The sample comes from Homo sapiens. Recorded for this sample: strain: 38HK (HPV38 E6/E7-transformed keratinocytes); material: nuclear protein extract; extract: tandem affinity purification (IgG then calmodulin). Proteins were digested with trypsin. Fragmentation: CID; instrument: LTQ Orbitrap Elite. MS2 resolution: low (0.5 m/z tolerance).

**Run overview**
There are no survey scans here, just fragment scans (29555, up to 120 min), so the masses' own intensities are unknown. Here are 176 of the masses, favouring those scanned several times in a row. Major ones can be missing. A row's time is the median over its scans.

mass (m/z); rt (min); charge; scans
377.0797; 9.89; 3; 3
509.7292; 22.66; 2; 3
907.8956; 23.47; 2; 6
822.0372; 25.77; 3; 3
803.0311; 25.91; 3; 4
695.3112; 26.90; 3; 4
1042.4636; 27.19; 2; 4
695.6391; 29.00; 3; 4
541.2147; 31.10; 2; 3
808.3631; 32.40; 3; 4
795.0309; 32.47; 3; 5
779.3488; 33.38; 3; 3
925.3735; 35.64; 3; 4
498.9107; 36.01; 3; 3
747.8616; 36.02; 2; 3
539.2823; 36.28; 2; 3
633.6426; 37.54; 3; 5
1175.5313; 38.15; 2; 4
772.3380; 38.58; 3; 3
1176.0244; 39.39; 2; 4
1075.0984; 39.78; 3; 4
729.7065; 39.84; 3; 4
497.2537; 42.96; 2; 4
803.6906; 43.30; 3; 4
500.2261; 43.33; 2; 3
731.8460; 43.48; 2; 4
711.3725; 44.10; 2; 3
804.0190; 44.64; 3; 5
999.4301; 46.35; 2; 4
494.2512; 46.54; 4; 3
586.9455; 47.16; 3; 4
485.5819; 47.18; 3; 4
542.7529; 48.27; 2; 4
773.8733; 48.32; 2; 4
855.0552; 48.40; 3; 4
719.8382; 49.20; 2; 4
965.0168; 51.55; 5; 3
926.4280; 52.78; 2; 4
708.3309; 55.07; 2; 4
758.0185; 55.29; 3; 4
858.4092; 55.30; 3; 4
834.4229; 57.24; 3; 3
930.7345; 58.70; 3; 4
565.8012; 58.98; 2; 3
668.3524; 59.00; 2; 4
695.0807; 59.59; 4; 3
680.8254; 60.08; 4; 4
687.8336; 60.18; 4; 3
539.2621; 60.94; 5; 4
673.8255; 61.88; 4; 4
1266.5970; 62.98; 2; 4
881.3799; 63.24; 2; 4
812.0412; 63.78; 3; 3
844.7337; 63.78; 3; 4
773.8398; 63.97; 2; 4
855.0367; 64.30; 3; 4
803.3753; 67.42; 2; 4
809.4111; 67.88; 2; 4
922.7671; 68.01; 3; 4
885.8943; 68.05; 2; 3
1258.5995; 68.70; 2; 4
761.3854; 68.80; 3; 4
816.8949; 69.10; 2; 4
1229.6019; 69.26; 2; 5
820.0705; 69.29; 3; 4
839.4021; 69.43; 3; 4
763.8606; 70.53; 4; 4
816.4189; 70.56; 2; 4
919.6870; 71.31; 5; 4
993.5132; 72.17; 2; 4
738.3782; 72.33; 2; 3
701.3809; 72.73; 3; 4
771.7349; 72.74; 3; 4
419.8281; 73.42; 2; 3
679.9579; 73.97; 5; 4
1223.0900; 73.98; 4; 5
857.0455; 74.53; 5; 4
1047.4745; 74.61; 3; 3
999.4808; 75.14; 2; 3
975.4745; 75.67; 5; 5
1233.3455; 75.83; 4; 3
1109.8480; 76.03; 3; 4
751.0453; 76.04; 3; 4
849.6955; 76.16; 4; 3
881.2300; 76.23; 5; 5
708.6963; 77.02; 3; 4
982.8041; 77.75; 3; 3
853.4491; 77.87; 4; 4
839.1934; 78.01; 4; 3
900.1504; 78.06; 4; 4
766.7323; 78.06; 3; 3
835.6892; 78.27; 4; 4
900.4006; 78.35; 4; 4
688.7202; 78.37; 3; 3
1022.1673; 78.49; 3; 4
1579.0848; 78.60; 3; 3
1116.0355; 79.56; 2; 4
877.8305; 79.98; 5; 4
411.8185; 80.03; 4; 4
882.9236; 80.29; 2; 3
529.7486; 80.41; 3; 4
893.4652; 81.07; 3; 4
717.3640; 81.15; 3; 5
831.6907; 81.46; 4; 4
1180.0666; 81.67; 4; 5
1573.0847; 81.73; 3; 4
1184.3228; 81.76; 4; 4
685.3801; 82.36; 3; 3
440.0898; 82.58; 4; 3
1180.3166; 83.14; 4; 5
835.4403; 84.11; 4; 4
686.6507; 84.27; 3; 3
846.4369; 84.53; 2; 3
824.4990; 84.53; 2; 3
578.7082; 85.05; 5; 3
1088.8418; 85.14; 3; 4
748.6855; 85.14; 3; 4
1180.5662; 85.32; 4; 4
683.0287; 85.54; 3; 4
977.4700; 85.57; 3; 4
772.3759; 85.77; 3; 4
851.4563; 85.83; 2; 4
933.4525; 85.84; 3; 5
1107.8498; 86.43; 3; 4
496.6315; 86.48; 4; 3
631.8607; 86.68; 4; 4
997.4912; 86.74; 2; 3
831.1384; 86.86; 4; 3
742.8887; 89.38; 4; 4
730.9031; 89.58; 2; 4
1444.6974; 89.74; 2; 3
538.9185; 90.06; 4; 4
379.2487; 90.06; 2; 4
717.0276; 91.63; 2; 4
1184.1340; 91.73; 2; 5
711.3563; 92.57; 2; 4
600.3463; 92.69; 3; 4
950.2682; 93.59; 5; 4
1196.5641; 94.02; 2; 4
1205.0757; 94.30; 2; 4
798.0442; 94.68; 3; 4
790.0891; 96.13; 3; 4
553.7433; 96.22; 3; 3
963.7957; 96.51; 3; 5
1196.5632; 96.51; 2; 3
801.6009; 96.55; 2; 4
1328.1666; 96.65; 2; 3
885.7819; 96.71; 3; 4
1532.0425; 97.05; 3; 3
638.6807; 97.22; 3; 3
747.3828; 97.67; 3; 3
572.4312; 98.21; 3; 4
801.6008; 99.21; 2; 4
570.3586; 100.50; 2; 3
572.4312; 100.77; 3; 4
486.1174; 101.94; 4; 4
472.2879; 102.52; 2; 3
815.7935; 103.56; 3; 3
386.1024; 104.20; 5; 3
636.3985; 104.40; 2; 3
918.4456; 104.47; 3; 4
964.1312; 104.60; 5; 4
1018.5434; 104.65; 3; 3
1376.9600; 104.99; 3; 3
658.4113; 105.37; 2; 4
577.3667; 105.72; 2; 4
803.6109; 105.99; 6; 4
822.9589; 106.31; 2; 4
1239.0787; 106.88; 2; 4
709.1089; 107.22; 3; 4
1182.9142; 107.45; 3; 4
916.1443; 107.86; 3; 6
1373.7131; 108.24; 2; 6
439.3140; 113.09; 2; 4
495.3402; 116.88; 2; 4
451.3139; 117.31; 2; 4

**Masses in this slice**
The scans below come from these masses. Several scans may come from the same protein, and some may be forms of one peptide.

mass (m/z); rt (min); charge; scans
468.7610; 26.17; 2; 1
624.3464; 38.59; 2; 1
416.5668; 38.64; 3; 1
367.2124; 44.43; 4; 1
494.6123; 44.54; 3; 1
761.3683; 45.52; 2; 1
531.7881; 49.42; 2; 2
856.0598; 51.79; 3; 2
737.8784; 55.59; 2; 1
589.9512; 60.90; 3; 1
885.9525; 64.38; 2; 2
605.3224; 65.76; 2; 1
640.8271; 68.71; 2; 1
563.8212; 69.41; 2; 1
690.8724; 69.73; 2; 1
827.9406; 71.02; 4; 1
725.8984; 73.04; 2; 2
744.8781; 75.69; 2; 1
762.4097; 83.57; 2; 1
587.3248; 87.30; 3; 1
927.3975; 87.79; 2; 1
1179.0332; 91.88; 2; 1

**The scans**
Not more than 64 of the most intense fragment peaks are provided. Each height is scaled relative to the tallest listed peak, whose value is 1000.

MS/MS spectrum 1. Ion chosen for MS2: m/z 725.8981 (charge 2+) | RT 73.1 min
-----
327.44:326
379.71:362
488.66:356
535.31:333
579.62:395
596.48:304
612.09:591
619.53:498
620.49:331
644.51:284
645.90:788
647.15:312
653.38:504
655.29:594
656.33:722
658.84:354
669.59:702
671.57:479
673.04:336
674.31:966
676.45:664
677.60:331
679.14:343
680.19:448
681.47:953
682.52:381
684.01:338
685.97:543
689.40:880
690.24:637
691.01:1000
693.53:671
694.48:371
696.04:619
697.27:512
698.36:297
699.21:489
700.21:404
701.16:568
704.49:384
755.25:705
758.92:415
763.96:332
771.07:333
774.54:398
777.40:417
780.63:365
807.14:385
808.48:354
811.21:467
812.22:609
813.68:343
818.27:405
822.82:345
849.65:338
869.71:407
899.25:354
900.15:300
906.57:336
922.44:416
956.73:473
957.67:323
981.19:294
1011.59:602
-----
First choice: VNLLSFTGSTQVGK, fairly confident
Protein: Alpha-aminoadipic semialdehyde dehydrogenase (ALDH7A1, P49419)
Explained peaks: 676.45 (y7), 777.40 (y8), 1011.59 (y10), 327.44 (b3), 674.31 (b6), 619.53 (y6 or y12^2+), 677.60 (y7 isotope)

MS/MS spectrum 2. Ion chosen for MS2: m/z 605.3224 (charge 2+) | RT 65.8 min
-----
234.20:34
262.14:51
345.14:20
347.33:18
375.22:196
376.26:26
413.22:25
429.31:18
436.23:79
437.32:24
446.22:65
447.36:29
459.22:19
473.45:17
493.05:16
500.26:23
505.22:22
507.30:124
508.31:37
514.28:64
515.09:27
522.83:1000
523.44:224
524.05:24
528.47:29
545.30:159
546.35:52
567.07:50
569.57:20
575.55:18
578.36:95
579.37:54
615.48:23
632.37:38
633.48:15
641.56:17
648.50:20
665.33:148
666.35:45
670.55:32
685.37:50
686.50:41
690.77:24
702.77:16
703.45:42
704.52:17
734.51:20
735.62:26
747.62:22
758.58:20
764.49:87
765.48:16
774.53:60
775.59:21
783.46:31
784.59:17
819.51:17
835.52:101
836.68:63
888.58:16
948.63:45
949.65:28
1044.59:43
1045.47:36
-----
First choice: NFIAVSAANRF, confident
Protein: Myosin light chain kinase 2, skeletal/cardiac muscle (MYLK2, Q9H1R3)
Explained peaks: 436.23 (y3), 507.30 (y4), 578.36 (y5), 665.33 (y6), 764.49 (y7), 835.52 (y8), 948.63 (y9), 262.14 (b2), 375.22 (b3), 446.22 (b4), 545.30 (b5), 632.37 (b6), 703.45 (b7), 774.53 (b8), 1044.59 (b10), 522.83 (b10^2+), 685.37 (b7-18), 234.20 (a2), 376.26 (b3 isotope), 437.32 (y3 isotope), 508.31 (y4 isotope), 546.35 (b5 isotope), 633.48 (b6 isotope), 666.35 (y6 isotope), 704.52 (b7 isotope), 765.48 (y7 isotope), 775.59 (b8 isotope), 836.68 (y8 isotope), 949.65 (y9 isotope), 1045.47 (b10 isotope)

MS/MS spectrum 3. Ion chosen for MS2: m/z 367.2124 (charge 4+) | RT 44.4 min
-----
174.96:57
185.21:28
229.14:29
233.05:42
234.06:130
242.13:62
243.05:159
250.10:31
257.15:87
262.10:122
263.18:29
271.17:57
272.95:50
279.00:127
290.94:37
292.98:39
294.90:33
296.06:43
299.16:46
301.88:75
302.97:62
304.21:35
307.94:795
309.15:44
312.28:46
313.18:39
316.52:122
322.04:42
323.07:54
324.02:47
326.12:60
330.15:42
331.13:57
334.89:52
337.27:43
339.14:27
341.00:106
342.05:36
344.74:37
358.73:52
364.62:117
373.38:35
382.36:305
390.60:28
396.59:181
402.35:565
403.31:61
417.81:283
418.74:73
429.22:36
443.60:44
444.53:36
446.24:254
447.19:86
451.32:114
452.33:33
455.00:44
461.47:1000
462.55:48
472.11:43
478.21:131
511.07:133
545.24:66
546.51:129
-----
Relative to scan 2, the neutral mass is about 256.19 Da heavier. Shared peaks include scan 2's b2, b4 and b5.
First choice: NFIAVSAANRFKK, confident
Protein: Myosin light chain kinase 2, skeletal/cardiac muscle (MYLK2, Q9H1R3)
Explained peaks: 382.36 (y6^2+), 417.81 (y7^2+), 279.00 (y7^3+), 461.47 (y8^2+), 511.07 (y9^2+), 341.00 (y9^3+), 546.51 (y10^2+), 402.35 (y11^3+), 262.10 (b2), 446.24 (b4), 545.24 (b5), 316.52 (b6^2+), 257.15 (y2-18), 234.06 (a2), 307.94 (y8^3+ or b6-18^2+), 447.19 (b4 isotope)

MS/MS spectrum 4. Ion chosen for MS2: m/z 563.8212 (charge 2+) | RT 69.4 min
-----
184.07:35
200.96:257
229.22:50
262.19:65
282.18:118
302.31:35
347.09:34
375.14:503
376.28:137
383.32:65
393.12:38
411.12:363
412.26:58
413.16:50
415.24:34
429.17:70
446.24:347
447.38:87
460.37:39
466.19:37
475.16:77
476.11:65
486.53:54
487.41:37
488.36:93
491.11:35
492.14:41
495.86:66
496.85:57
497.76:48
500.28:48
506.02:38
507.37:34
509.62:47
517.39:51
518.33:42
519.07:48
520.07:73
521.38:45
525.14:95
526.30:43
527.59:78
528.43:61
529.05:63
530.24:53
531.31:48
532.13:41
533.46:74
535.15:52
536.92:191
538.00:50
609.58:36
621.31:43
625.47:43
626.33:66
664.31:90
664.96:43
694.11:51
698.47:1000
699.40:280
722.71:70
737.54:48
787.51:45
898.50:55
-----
First choice: EVAEPLLDLK, confident
Protein: FH1/FH2 domain-containing protein 3 (FHOD3, Q2V2M9)
Explained peaks: 375.14 (y3), 488.36 (y4), 698.47 (y6), 898.50 (y8), 229.22 (b2), 429.17 (b4), 282.18 (b3-18), 411.12 (b4-18), 621.31 (b6-18), 200.96 (a2), 376.28 (y3 isotope), 412.26 (b4-18 isotope), 699.40 (y6 isotope)

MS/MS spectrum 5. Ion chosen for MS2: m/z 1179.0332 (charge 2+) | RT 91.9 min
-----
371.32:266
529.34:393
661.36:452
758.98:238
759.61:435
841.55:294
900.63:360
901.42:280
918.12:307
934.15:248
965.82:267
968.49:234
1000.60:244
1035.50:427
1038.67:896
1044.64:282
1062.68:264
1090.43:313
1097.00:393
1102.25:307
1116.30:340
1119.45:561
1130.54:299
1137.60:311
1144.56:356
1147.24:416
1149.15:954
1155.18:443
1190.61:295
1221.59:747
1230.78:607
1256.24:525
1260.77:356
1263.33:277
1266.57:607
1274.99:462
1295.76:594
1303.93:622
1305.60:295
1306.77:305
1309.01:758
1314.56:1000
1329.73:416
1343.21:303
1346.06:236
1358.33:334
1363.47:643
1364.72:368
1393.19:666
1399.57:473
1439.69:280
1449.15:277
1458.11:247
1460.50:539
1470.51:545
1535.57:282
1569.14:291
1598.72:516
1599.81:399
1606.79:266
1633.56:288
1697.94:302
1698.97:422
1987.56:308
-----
First choice: DEYDDLAESEQFGVVMGTVPR, confident
Protein: Protein diaphanous homolog 1 (DIAPH1, O60610)
Explained peaks: 371.32 (y3), 529.34 (y5), 759.61 (y7), 1062.68 (y10), 1190.61 (y11), 1606.79 (y15), 918.12 (y17^2+), 1038.67 (b9), 1295.76 (b11), 1598.72 (b14), 1697.94 (b15), 841.55 (y8-17), 1044.64 (y10-18), 1599.81 (b14 isotope)

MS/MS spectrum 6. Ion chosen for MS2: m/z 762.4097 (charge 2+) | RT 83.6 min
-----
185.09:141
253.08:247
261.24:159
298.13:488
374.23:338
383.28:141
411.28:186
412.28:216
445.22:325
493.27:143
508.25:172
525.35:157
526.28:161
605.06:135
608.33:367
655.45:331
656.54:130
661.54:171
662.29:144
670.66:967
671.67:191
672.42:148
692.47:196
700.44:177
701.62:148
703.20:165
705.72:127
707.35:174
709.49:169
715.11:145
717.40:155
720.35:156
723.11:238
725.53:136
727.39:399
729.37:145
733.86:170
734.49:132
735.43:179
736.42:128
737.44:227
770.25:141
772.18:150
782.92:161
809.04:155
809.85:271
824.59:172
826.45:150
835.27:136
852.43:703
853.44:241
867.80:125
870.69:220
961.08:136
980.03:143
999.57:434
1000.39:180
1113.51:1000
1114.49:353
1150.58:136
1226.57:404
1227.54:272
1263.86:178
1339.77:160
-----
First choice: IAILNFDEYALNK, confident
Protein: FH1/FH2 domain-containing protein 3 (FHOD3, Q2V2M9)
Explained peaks: 261.24 (y2), 374.23 (y3), 445.22 (y4), 608.33 (y5), 737.44 (y6), 852.43 (y7), 999.57 (y8), 1113.51 (y9), 1226.57 (y10), 1339.77 (y11), 670.66 (y11^2+), 185.09 (b2), 298.13 (b3), 411.28 (b4), 525.35 (b5), 672.42 (b6), 1150.58 (b10), 720.35 (y6-17), 508.25 (b5-17), 383.28 (a4), 853.44 (y7 isotope), 1000.39 (y8 isotope), 1114.49 (y9 isotope), 1227.54 (y10 isotope)

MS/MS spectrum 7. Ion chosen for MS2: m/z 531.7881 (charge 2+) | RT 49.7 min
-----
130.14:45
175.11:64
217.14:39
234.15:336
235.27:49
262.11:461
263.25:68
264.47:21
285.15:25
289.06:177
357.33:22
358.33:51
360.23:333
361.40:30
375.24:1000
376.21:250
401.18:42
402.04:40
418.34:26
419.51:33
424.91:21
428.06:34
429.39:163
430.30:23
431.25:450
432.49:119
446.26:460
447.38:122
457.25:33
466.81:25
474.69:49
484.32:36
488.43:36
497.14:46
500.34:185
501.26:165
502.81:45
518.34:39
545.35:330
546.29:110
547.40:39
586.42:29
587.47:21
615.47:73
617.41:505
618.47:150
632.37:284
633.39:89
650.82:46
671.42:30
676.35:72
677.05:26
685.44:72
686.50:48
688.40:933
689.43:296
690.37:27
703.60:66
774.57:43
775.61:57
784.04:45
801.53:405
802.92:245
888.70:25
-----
Compared with scan 2, the neutral mass is about 147.07 Da lighter. Shared peaks include scan 2's b2, b3, b4, b5, b6 and b8. Moved by the same mass: that scan's y3 to 289.06 (y2 here), y4 to 360.23 (y3 here), y5 to 431.25 (y4 here), y6 to 518.34 (y5 here), y7 to 617.41 (y6 here).
First choice: NFIAVSAANR, confident
Protein: Myosin light chain kinase 2, skeletal/cardiac muscle (MYLK2, Q9H1R3)
Explained peaks: 175.11 (y1), 289.06 (y2), 360.23 (y3), 431.25 (y4), 518.34 (y5), 617.41 (y6), 688.40 (y7), 801.53 (y8), 262.11 (b2), 375.24 (b3), 446.26 (b4), 545.35 (b5), 632.37 (b6), 774.57 (b8), 500.34 (y5-18), 671.42 (y7-17), 357.33 (b3-18), 358.33 (b3-17), 429.39 (b4-17), 685.44 (b7-18), 234.15 (a2), 418.34 (a4), 361.40 (y3 isotope), 376.21 (b3 isotope), 430.30 (b4-17 isotope), 447.38 (b4 isotope), 546.29 (b5 isotope), 618.47 (y6 isotope), 633.39 (b6 isotope), 689.43 (y7 isotope)

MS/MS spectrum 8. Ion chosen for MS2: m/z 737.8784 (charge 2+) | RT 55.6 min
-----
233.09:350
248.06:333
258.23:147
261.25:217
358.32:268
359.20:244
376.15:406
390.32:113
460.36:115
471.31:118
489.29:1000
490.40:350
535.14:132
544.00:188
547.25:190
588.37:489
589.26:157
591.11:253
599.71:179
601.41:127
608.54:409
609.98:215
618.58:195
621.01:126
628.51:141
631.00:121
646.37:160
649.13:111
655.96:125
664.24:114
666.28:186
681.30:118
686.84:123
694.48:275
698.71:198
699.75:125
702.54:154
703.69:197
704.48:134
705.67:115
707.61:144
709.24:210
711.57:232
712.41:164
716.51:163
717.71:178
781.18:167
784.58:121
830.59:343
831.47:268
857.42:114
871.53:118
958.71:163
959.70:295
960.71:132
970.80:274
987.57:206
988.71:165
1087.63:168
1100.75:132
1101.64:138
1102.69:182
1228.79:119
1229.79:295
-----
First choice: TQQEAEAVASLATR, fairly confident
Protein: FH1/FH2 domain-containing protein 3 (FHOD3, Q2V2M9)
Explained peaks: 460.36 (y4), 547.25 (y5), 618.58 (y6), 717.71 (y7), 358.32 (b3), 857.42 (b8), 258.23 (y2-18), 601.41 (y6-17)

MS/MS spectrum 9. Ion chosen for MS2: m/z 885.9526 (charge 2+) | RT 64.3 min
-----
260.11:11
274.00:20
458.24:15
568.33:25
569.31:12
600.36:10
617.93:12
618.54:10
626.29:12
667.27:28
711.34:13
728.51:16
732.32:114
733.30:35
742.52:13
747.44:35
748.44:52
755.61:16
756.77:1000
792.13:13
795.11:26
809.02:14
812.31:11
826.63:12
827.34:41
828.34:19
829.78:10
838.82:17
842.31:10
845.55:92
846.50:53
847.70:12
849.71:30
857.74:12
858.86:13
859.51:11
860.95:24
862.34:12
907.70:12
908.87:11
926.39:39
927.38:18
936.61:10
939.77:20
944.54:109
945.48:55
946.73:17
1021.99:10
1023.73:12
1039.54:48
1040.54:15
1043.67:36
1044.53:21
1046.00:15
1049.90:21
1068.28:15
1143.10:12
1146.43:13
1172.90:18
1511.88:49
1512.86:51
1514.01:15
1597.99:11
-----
First choice: MQPDQQVVINC[Carbamidomethyl]AIVR, confident
Protein: Vasodilator-stimulated phosphoprotein (VASP, P50552)
Explained peaks: 732.32 (y6), 845.55 (y7), 944.54 (y8), 1043.67 (y9), 1511.88 (y13), 756.77 (y13^2+), 827.34 (b7), 926.39 (b8), 1039.54 (b9), 747.44 (y13-18^2+), 733.30 (y6 isotope), 828.34 (b7 isotope), 846.50 (y7 isotope), 927.38 (b8 isotope), 945.48 (y8 isotope), 1040.54 (b9 isotope), 1044.53 (y9 isotope), 1512.86 (y13 isotope)

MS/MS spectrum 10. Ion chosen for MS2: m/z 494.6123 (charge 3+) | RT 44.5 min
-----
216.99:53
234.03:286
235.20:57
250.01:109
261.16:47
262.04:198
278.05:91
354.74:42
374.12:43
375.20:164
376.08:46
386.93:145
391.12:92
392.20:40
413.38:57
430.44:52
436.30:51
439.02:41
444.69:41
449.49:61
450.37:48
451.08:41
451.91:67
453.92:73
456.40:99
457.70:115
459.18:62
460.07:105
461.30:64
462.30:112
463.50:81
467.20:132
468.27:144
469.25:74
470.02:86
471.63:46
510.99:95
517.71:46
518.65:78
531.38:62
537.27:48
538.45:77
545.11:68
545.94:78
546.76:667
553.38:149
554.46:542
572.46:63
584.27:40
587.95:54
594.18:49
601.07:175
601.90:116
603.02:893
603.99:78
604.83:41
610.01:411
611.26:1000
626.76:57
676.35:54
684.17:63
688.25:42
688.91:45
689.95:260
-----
First choice: NFQQHILNILNK, fairly confident
Protein: Lysosomal-trafficking regulator (LYST, Q99698)
Explained peaks: 261.16 (y2), 546.76 (y9^2+), 262.04 (b2), 554.46 (b9^2+), 234.03 (a2), 611.26 (b10^2+ or y10^2+)

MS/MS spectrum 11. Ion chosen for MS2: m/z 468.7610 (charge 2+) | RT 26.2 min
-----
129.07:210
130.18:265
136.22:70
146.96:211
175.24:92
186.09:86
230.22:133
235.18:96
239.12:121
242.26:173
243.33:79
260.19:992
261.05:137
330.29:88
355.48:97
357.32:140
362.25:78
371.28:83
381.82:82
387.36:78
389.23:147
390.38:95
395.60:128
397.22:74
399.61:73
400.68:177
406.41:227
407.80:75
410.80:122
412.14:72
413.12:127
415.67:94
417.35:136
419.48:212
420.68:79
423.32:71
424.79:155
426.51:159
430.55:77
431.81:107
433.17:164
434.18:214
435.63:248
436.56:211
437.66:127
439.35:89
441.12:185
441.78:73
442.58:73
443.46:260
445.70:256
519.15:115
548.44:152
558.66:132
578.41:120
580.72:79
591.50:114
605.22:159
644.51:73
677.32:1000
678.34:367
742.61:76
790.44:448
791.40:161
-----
First choice: VYREELK, tentative
Protein: Annexin A1 (ANXA1, P04083), if the peptide is right
Explained peaks: 260.19 (y2), 389.23 (y3), 677.32 (b5), 790.44 (b6), 129.07 (y1-18), 235.18 (a2), 678.34 (b5 isotope), 791.40 (b6 isotope)

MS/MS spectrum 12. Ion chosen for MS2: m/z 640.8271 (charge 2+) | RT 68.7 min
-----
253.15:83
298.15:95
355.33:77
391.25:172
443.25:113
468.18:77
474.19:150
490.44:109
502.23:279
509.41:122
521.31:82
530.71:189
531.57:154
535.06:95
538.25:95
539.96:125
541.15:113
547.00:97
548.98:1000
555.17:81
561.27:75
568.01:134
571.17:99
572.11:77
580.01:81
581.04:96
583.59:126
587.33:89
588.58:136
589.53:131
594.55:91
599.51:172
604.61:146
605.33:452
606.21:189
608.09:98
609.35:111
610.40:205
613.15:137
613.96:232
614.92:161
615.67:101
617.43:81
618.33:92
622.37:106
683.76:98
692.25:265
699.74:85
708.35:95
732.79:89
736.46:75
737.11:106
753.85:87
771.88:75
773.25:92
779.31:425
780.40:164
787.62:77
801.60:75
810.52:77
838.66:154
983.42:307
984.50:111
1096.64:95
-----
First choice: ALLGFSSDVTDR, confident
Protein: Striatin (STRN, O43815)
Explained peaks: 391.25 (y3), 490.44 (y4), 605.33 (y5), 692.25 (y6), 779.31 (y7), 983.42 (y9), 1096.64 (y10), 548.98 (y10^2+), 298.15 (b3), 355.33 (b4), 502.23 (b5), 587.33 (y5-18), 561.27 (a6), 606.21 (y5 isotope), 780.40 (y7 isotope), 984.50 (y9 isotope)

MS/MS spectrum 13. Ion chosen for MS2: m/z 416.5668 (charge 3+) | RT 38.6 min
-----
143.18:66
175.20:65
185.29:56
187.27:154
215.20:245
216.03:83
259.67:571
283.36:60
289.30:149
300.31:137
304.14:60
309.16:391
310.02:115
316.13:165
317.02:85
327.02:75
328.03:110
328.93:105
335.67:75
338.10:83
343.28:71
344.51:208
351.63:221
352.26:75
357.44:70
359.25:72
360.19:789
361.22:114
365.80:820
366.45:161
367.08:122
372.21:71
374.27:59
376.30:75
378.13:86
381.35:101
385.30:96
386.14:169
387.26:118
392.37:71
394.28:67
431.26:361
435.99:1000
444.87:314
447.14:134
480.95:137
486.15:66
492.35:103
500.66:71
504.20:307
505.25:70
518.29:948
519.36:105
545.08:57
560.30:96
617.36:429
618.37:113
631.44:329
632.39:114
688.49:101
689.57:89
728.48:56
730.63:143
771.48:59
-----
First choice: [Carbamidomethyl]-KNFIAVSAANR, tentative or K[Carbamidomethyl]NFIAVSAANR, doubtful
The site of the modification is ambiguous.
Protein: Myosin light chain kinase 2, skeletal/cardiac muscle (MYLK2, Q9H1R3), if the peptide is right
Explained peaks (first sequence): 175.20 (y1), 289.30 (y2), 360.19 (y3), 431.26 (y4), 518.29 (y5), 259.67 (y5^2+), 617.36 (y6), 309.16 (y6^2+), 688.49 (y7), 447.14 (b3), 560.30 (b4), 631.44 (b5), 316.13 (b5^2+), 730.63 (b6), 365.80 (b6^2+), 444.87 (b8^2+), 343.28 (y3-17), 435.99 (b8-18^2+), 300.31 (b2 or y6-18^2+), 361.22 (y3 isotope), 519.36 (y5 isotope), 618.37 (y6 isotope), 632.39 (b5 isotope)

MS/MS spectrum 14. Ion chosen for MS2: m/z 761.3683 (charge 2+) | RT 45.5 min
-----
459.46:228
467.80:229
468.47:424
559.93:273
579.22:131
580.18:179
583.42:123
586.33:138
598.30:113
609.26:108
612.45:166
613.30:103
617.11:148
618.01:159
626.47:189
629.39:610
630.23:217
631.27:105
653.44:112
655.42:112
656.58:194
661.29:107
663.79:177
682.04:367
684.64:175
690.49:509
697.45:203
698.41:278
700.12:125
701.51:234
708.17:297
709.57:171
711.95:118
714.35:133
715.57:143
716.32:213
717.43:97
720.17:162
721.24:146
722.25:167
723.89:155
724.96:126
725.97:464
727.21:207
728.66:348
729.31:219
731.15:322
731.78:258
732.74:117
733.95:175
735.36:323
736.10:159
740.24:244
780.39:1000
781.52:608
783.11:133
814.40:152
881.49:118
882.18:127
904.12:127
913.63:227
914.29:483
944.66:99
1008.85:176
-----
First choice: [Carbamyl]-VQDQDLPNTPHSK, fairly confident
Protein: Desmocollin-1 (DSC1, Q08554)
Explained peaks: 468.47 (y4), 780.39 (y7), 690.49 (y12^2+), 629.39 (b5), 630.23 (b5 isotope), 781.52 (y7 isotope)

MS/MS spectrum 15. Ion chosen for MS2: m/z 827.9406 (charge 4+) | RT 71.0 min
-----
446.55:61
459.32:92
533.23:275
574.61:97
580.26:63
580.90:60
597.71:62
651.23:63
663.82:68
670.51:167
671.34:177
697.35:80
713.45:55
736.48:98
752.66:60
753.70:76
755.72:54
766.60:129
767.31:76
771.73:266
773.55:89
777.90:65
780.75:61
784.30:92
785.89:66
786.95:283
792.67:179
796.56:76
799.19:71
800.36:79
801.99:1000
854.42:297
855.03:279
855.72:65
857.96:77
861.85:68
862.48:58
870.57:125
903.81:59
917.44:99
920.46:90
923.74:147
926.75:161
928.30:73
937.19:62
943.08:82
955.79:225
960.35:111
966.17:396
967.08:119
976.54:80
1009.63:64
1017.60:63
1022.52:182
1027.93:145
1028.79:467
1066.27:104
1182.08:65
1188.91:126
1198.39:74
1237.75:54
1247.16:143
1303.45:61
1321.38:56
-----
First choice: unidentified

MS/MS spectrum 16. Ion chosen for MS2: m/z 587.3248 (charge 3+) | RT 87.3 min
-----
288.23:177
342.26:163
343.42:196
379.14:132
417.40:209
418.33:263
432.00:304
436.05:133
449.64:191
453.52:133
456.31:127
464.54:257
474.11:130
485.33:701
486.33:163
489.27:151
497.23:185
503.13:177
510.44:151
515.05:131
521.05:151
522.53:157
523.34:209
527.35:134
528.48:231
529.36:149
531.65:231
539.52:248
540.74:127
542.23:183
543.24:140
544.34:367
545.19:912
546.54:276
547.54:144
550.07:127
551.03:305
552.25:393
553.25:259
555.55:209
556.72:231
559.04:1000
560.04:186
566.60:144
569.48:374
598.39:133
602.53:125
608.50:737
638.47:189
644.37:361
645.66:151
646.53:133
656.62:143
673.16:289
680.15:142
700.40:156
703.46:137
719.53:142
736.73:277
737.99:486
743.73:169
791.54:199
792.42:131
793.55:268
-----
First choice: [Carbamidomethyl]-VKEEIIEAFVQELR, tentative or VK[Carbamidomethyl]EEIIEAFVQELR, doubtful
The site of the modification is ambiguous.
Protein: Vasodilator-stimulated phosphoprotein (VASP, P50552), if the peptide is right
Explained peaks (first sequence): 288.23 (y2), 417.40 (y3), 545.19 (y4), 644.37 (y5), 791.54 (y6), 432.00 (y7^2+), 485.33 (b8^2+), 559.04 (b9^2+), 608.50 (b10^2+), 793.55 (b13^2+ or y13-18^2+), 792.42 (y6 isotope)

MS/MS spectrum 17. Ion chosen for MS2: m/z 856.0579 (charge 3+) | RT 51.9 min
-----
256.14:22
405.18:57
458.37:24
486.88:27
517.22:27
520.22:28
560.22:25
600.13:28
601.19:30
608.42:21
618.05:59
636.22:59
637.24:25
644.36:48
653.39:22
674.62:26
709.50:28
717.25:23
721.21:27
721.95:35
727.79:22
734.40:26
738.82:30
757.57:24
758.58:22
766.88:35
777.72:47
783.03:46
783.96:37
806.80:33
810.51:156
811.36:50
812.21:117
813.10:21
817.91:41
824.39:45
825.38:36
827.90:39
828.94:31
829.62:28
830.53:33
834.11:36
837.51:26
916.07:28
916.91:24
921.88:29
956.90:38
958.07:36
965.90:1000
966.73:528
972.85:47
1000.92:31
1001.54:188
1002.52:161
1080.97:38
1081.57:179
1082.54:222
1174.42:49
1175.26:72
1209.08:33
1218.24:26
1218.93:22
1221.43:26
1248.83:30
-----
First choice: MSGEC[Carbamidomethyl]APN[Deamidated]VSVSVSTSHTTISGGGSR, tentative
Protein: Keratin, type II cytoskeletal 1 (KRT1, P04264) (or a close relative), if the peptide is right
Explained peaks: 520.22 (y6), 734.40 (y8), 766.88 (y16^2+), 810.51 (y17^2+), 965.90 (y20^2+), 1001.54 (y21^2+), 1081.57 (y22^2+), 1218.24 (y25^2+), 405.18 (b4), 636.22 (b6), 637.24 (b6 isotope)

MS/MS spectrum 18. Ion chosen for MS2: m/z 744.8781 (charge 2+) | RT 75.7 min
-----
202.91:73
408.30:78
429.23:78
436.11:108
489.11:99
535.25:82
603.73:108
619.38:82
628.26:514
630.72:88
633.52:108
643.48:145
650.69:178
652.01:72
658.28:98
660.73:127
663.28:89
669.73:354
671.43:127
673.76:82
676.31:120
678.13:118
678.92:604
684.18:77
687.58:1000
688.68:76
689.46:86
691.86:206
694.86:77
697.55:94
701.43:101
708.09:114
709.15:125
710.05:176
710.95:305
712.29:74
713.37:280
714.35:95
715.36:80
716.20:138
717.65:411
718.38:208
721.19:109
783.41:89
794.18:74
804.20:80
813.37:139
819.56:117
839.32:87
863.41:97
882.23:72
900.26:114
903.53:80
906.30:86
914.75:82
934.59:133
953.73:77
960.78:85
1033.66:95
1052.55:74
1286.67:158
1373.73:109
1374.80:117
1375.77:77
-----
First choice: TNSILFYGRFSSP, confident
Protein: Serpin B3 (SERPINB3, P29508) (or a close relative)
Explained peaks: 202.91 (y2), 813.37 (y7), 676.31 (b6), 839.32 (b7), 1052.55 (b9), 1286.67 (b11), 1373.73 (b12), 687.58 (b12^2+), 628.26 (y11-18^2+), 658.28 (b6-18), 1374.80 (b12 isotope)

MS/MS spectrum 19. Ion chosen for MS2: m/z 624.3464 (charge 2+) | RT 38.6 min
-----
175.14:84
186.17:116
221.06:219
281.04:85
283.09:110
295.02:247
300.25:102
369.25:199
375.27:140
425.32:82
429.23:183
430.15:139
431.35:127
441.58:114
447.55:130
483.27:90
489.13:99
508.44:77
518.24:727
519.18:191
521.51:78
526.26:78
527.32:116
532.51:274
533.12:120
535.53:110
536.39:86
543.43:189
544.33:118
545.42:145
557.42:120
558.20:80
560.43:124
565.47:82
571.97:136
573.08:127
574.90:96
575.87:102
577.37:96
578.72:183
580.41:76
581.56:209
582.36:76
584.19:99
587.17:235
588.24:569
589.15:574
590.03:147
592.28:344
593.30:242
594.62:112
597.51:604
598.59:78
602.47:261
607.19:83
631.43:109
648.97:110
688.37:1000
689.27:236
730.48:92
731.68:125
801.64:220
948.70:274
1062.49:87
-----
Against scan 7, this peptide measures about 185.12 Da heavier. The peaks in common include scan 7's y1, y5, y7 and y8. Shifted by that mass: that scan's b3 to 560.43 (b4 here), b4 to 631.43 (b5 here), b5 to 730.48 (b6 here).
First choice: [Carbamidomethyl]-KNFIAVSAANR, tentative or K[Carbamidomethyl]NFIAVSAANR, doubtful
The site of the modification is ambiguous.
Protein: Myosin light chain kinase 2, skeletal/cardiac muscle (MYLK2, Q9H1R3)
Explained peaks (first sequence): 175.14 (y1), 518.24 (y5), 688.37 (y7), 801.64 (y8), 948.70 (y9), 1062.49 (y10), 186.17 (b1), 300.25 (b2), 560.43 (b4), 631.43 (b5), 730.48 (b6), 283.09 (b2-17), 429.23 (b3-18), 543.43 (b4-17), 519.18 (y5 isotope), 689.27 (y7 isotope)

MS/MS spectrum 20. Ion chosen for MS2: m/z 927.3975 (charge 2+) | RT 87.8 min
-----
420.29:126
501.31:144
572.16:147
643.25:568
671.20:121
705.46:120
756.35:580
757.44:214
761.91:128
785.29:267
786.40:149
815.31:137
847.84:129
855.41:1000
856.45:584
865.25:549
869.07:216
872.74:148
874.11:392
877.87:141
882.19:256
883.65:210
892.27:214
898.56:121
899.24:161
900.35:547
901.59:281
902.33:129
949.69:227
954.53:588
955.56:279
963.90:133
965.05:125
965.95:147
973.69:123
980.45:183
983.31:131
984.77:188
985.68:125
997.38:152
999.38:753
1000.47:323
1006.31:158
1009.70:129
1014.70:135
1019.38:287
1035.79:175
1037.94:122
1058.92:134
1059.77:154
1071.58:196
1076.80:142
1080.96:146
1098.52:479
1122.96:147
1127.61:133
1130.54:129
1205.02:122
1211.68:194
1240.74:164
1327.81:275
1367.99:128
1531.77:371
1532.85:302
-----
First choice: HDDGTQSDSENAGAHRR with an M+1 precursor, doubtful
Protein: Centrosomal protein of 170 kDa (CEP170, Q5SW79), if the peptide is right
Explained peaks: 997.38 (y9), 1327.81 (y12), 980.45 (y9-17)

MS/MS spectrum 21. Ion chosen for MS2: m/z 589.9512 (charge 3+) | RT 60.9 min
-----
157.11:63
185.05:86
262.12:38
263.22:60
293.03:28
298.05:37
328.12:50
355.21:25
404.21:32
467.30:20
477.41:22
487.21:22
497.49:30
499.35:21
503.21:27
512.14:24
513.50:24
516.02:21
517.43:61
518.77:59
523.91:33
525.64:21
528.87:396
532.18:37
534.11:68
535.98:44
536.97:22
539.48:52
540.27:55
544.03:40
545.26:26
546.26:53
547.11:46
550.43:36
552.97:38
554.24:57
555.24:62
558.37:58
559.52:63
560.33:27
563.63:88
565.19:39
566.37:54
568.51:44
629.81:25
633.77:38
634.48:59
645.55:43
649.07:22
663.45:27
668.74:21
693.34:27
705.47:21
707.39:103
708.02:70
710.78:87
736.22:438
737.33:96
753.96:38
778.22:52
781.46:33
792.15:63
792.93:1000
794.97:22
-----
First choice: ALLGFSSDVTDREDDK, fairly confident
Protein: Striatin (STRN, O43815)
Explained peaks: 262.12 (y2), 707.39 (y12^2+), 736.22 (y13^2+), 528.87 (y14^3+), 185.05 (b2), 355.21 (b4)

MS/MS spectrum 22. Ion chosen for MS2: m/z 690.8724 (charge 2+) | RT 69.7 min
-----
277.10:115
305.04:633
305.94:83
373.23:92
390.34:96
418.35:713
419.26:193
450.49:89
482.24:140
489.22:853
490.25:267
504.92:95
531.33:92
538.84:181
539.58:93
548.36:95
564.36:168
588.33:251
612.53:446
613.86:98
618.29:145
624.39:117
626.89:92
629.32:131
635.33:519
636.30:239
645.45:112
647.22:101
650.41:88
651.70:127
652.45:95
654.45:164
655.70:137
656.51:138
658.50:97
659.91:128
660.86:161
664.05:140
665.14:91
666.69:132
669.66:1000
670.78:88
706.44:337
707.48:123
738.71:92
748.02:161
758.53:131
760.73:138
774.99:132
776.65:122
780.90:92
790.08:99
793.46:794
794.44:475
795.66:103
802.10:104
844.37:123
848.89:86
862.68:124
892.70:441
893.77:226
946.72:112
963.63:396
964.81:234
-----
First choice: [Carbamyl]-NFIAVSAANRFK, fairly confident
Protein: Myosin light chain kinase 2, skeletal/cardiac muscle (MYLK2, Q9H1R3)
Explained peaks: 450.49 (y3), 564.36 (y4), 635.33 (y5), 706.44 (y6), 793.46 (y7), 892.70 (y8), 963.63 (y9), 612.53 (y11^2+), 305.04 (b2), 418.35 (b3), 489.22 (b4), 588.33 (b5), 390.34 (a3), 277.10 (a2 or y2-17), 419.26 (b3 isotope), 490.25 (b4 isotope), 636.30 (y5 isotope), 707.48 (y6 isotope), 794.44 (y7 isotope), 893.77 (y8 isotope), 964.81 (y9 isotope)

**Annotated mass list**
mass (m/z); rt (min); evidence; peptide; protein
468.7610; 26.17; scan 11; VYREELK (uncertain); ANXA1, if the peptide is right
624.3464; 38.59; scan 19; [Carbamidomethyl]-KNFIAVSAANR (site uncertain); MYLK2
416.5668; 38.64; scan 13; [Carbamidomethyl]-KNFIAVSAANR (only a guess); MYLK2, if the peptide is right
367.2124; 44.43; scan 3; NFIAVSAANRFKK; MYLK2
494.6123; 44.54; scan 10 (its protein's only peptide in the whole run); NFQQHILNILNK; LYST (rests on one peptide)
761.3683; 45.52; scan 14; [Carbamyl]-VQDQDLPNTPHSK; DSC1
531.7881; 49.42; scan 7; NFIAVSAANR; MYLK2
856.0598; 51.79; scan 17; MSGEC[Carbamidomethyl]APN[Deamidated]VSVSVSTSHTTISGGGSR (only a guess); KRT1 (or a close relative), if the peptide is right
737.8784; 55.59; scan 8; TQQEAEAVASLATR; FHOD3
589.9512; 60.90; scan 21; ALLGFSSDVTDREDDK; STRN
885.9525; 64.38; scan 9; MQPDQQVVINC[Carbamidomethyl]AIVR; VASP
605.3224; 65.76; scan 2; NFIAVSAANRF; MYLK2
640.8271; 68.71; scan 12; ALLGFSSDVTDR; STRN
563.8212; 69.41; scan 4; EVAEPLLDLK; FHOD3
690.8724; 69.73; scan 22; [Carbamyl]-NFIAVSAANRFK; MYLK2
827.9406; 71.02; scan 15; no label; -
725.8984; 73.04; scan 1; VNLLSFTGSTQVGK; ALDH7A1
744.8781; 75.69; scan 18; TNSILFYGRFSSP; SERPINB3 (or a close relative)
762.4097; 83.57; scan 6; IAILNFDEYALNK; FHOD3
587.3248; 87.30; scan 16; [Carbamidomethyl]-VKEEIIEAFVQELR (uncertain); VASP, if the peptide is right
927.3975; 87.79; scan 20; HDDGTQSDSENAGAHRR with an M+1 precursor (only a guess); CEP170, if the peptide is right
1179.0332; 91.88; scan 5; DEYDDLAESEQFGVVMGTVPR; DIAPH1

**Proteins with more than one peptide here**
- Scans 2, 3, 7, 19 and 22: 5 peptides of Myosin light chain kinase 2, skeletal/cardiac muscle (MYLK2, Q9H1R3). These scans cover residues 571-584 of its 596 residues. Scan 13 may belong here too.
- Scans 4, 6 and 8: 3 peptides of FH1/FH2 domain-containing protein 3 (FHOD3, Q2V2M9). These scans cover residues 703-716, 984-996 and 1062-1071 of its 1422 residues.
- Scans 12 and 21: 2 peptides of Striatin (STRN, O43815). These scans cover residues 185-200 of its 780 residues.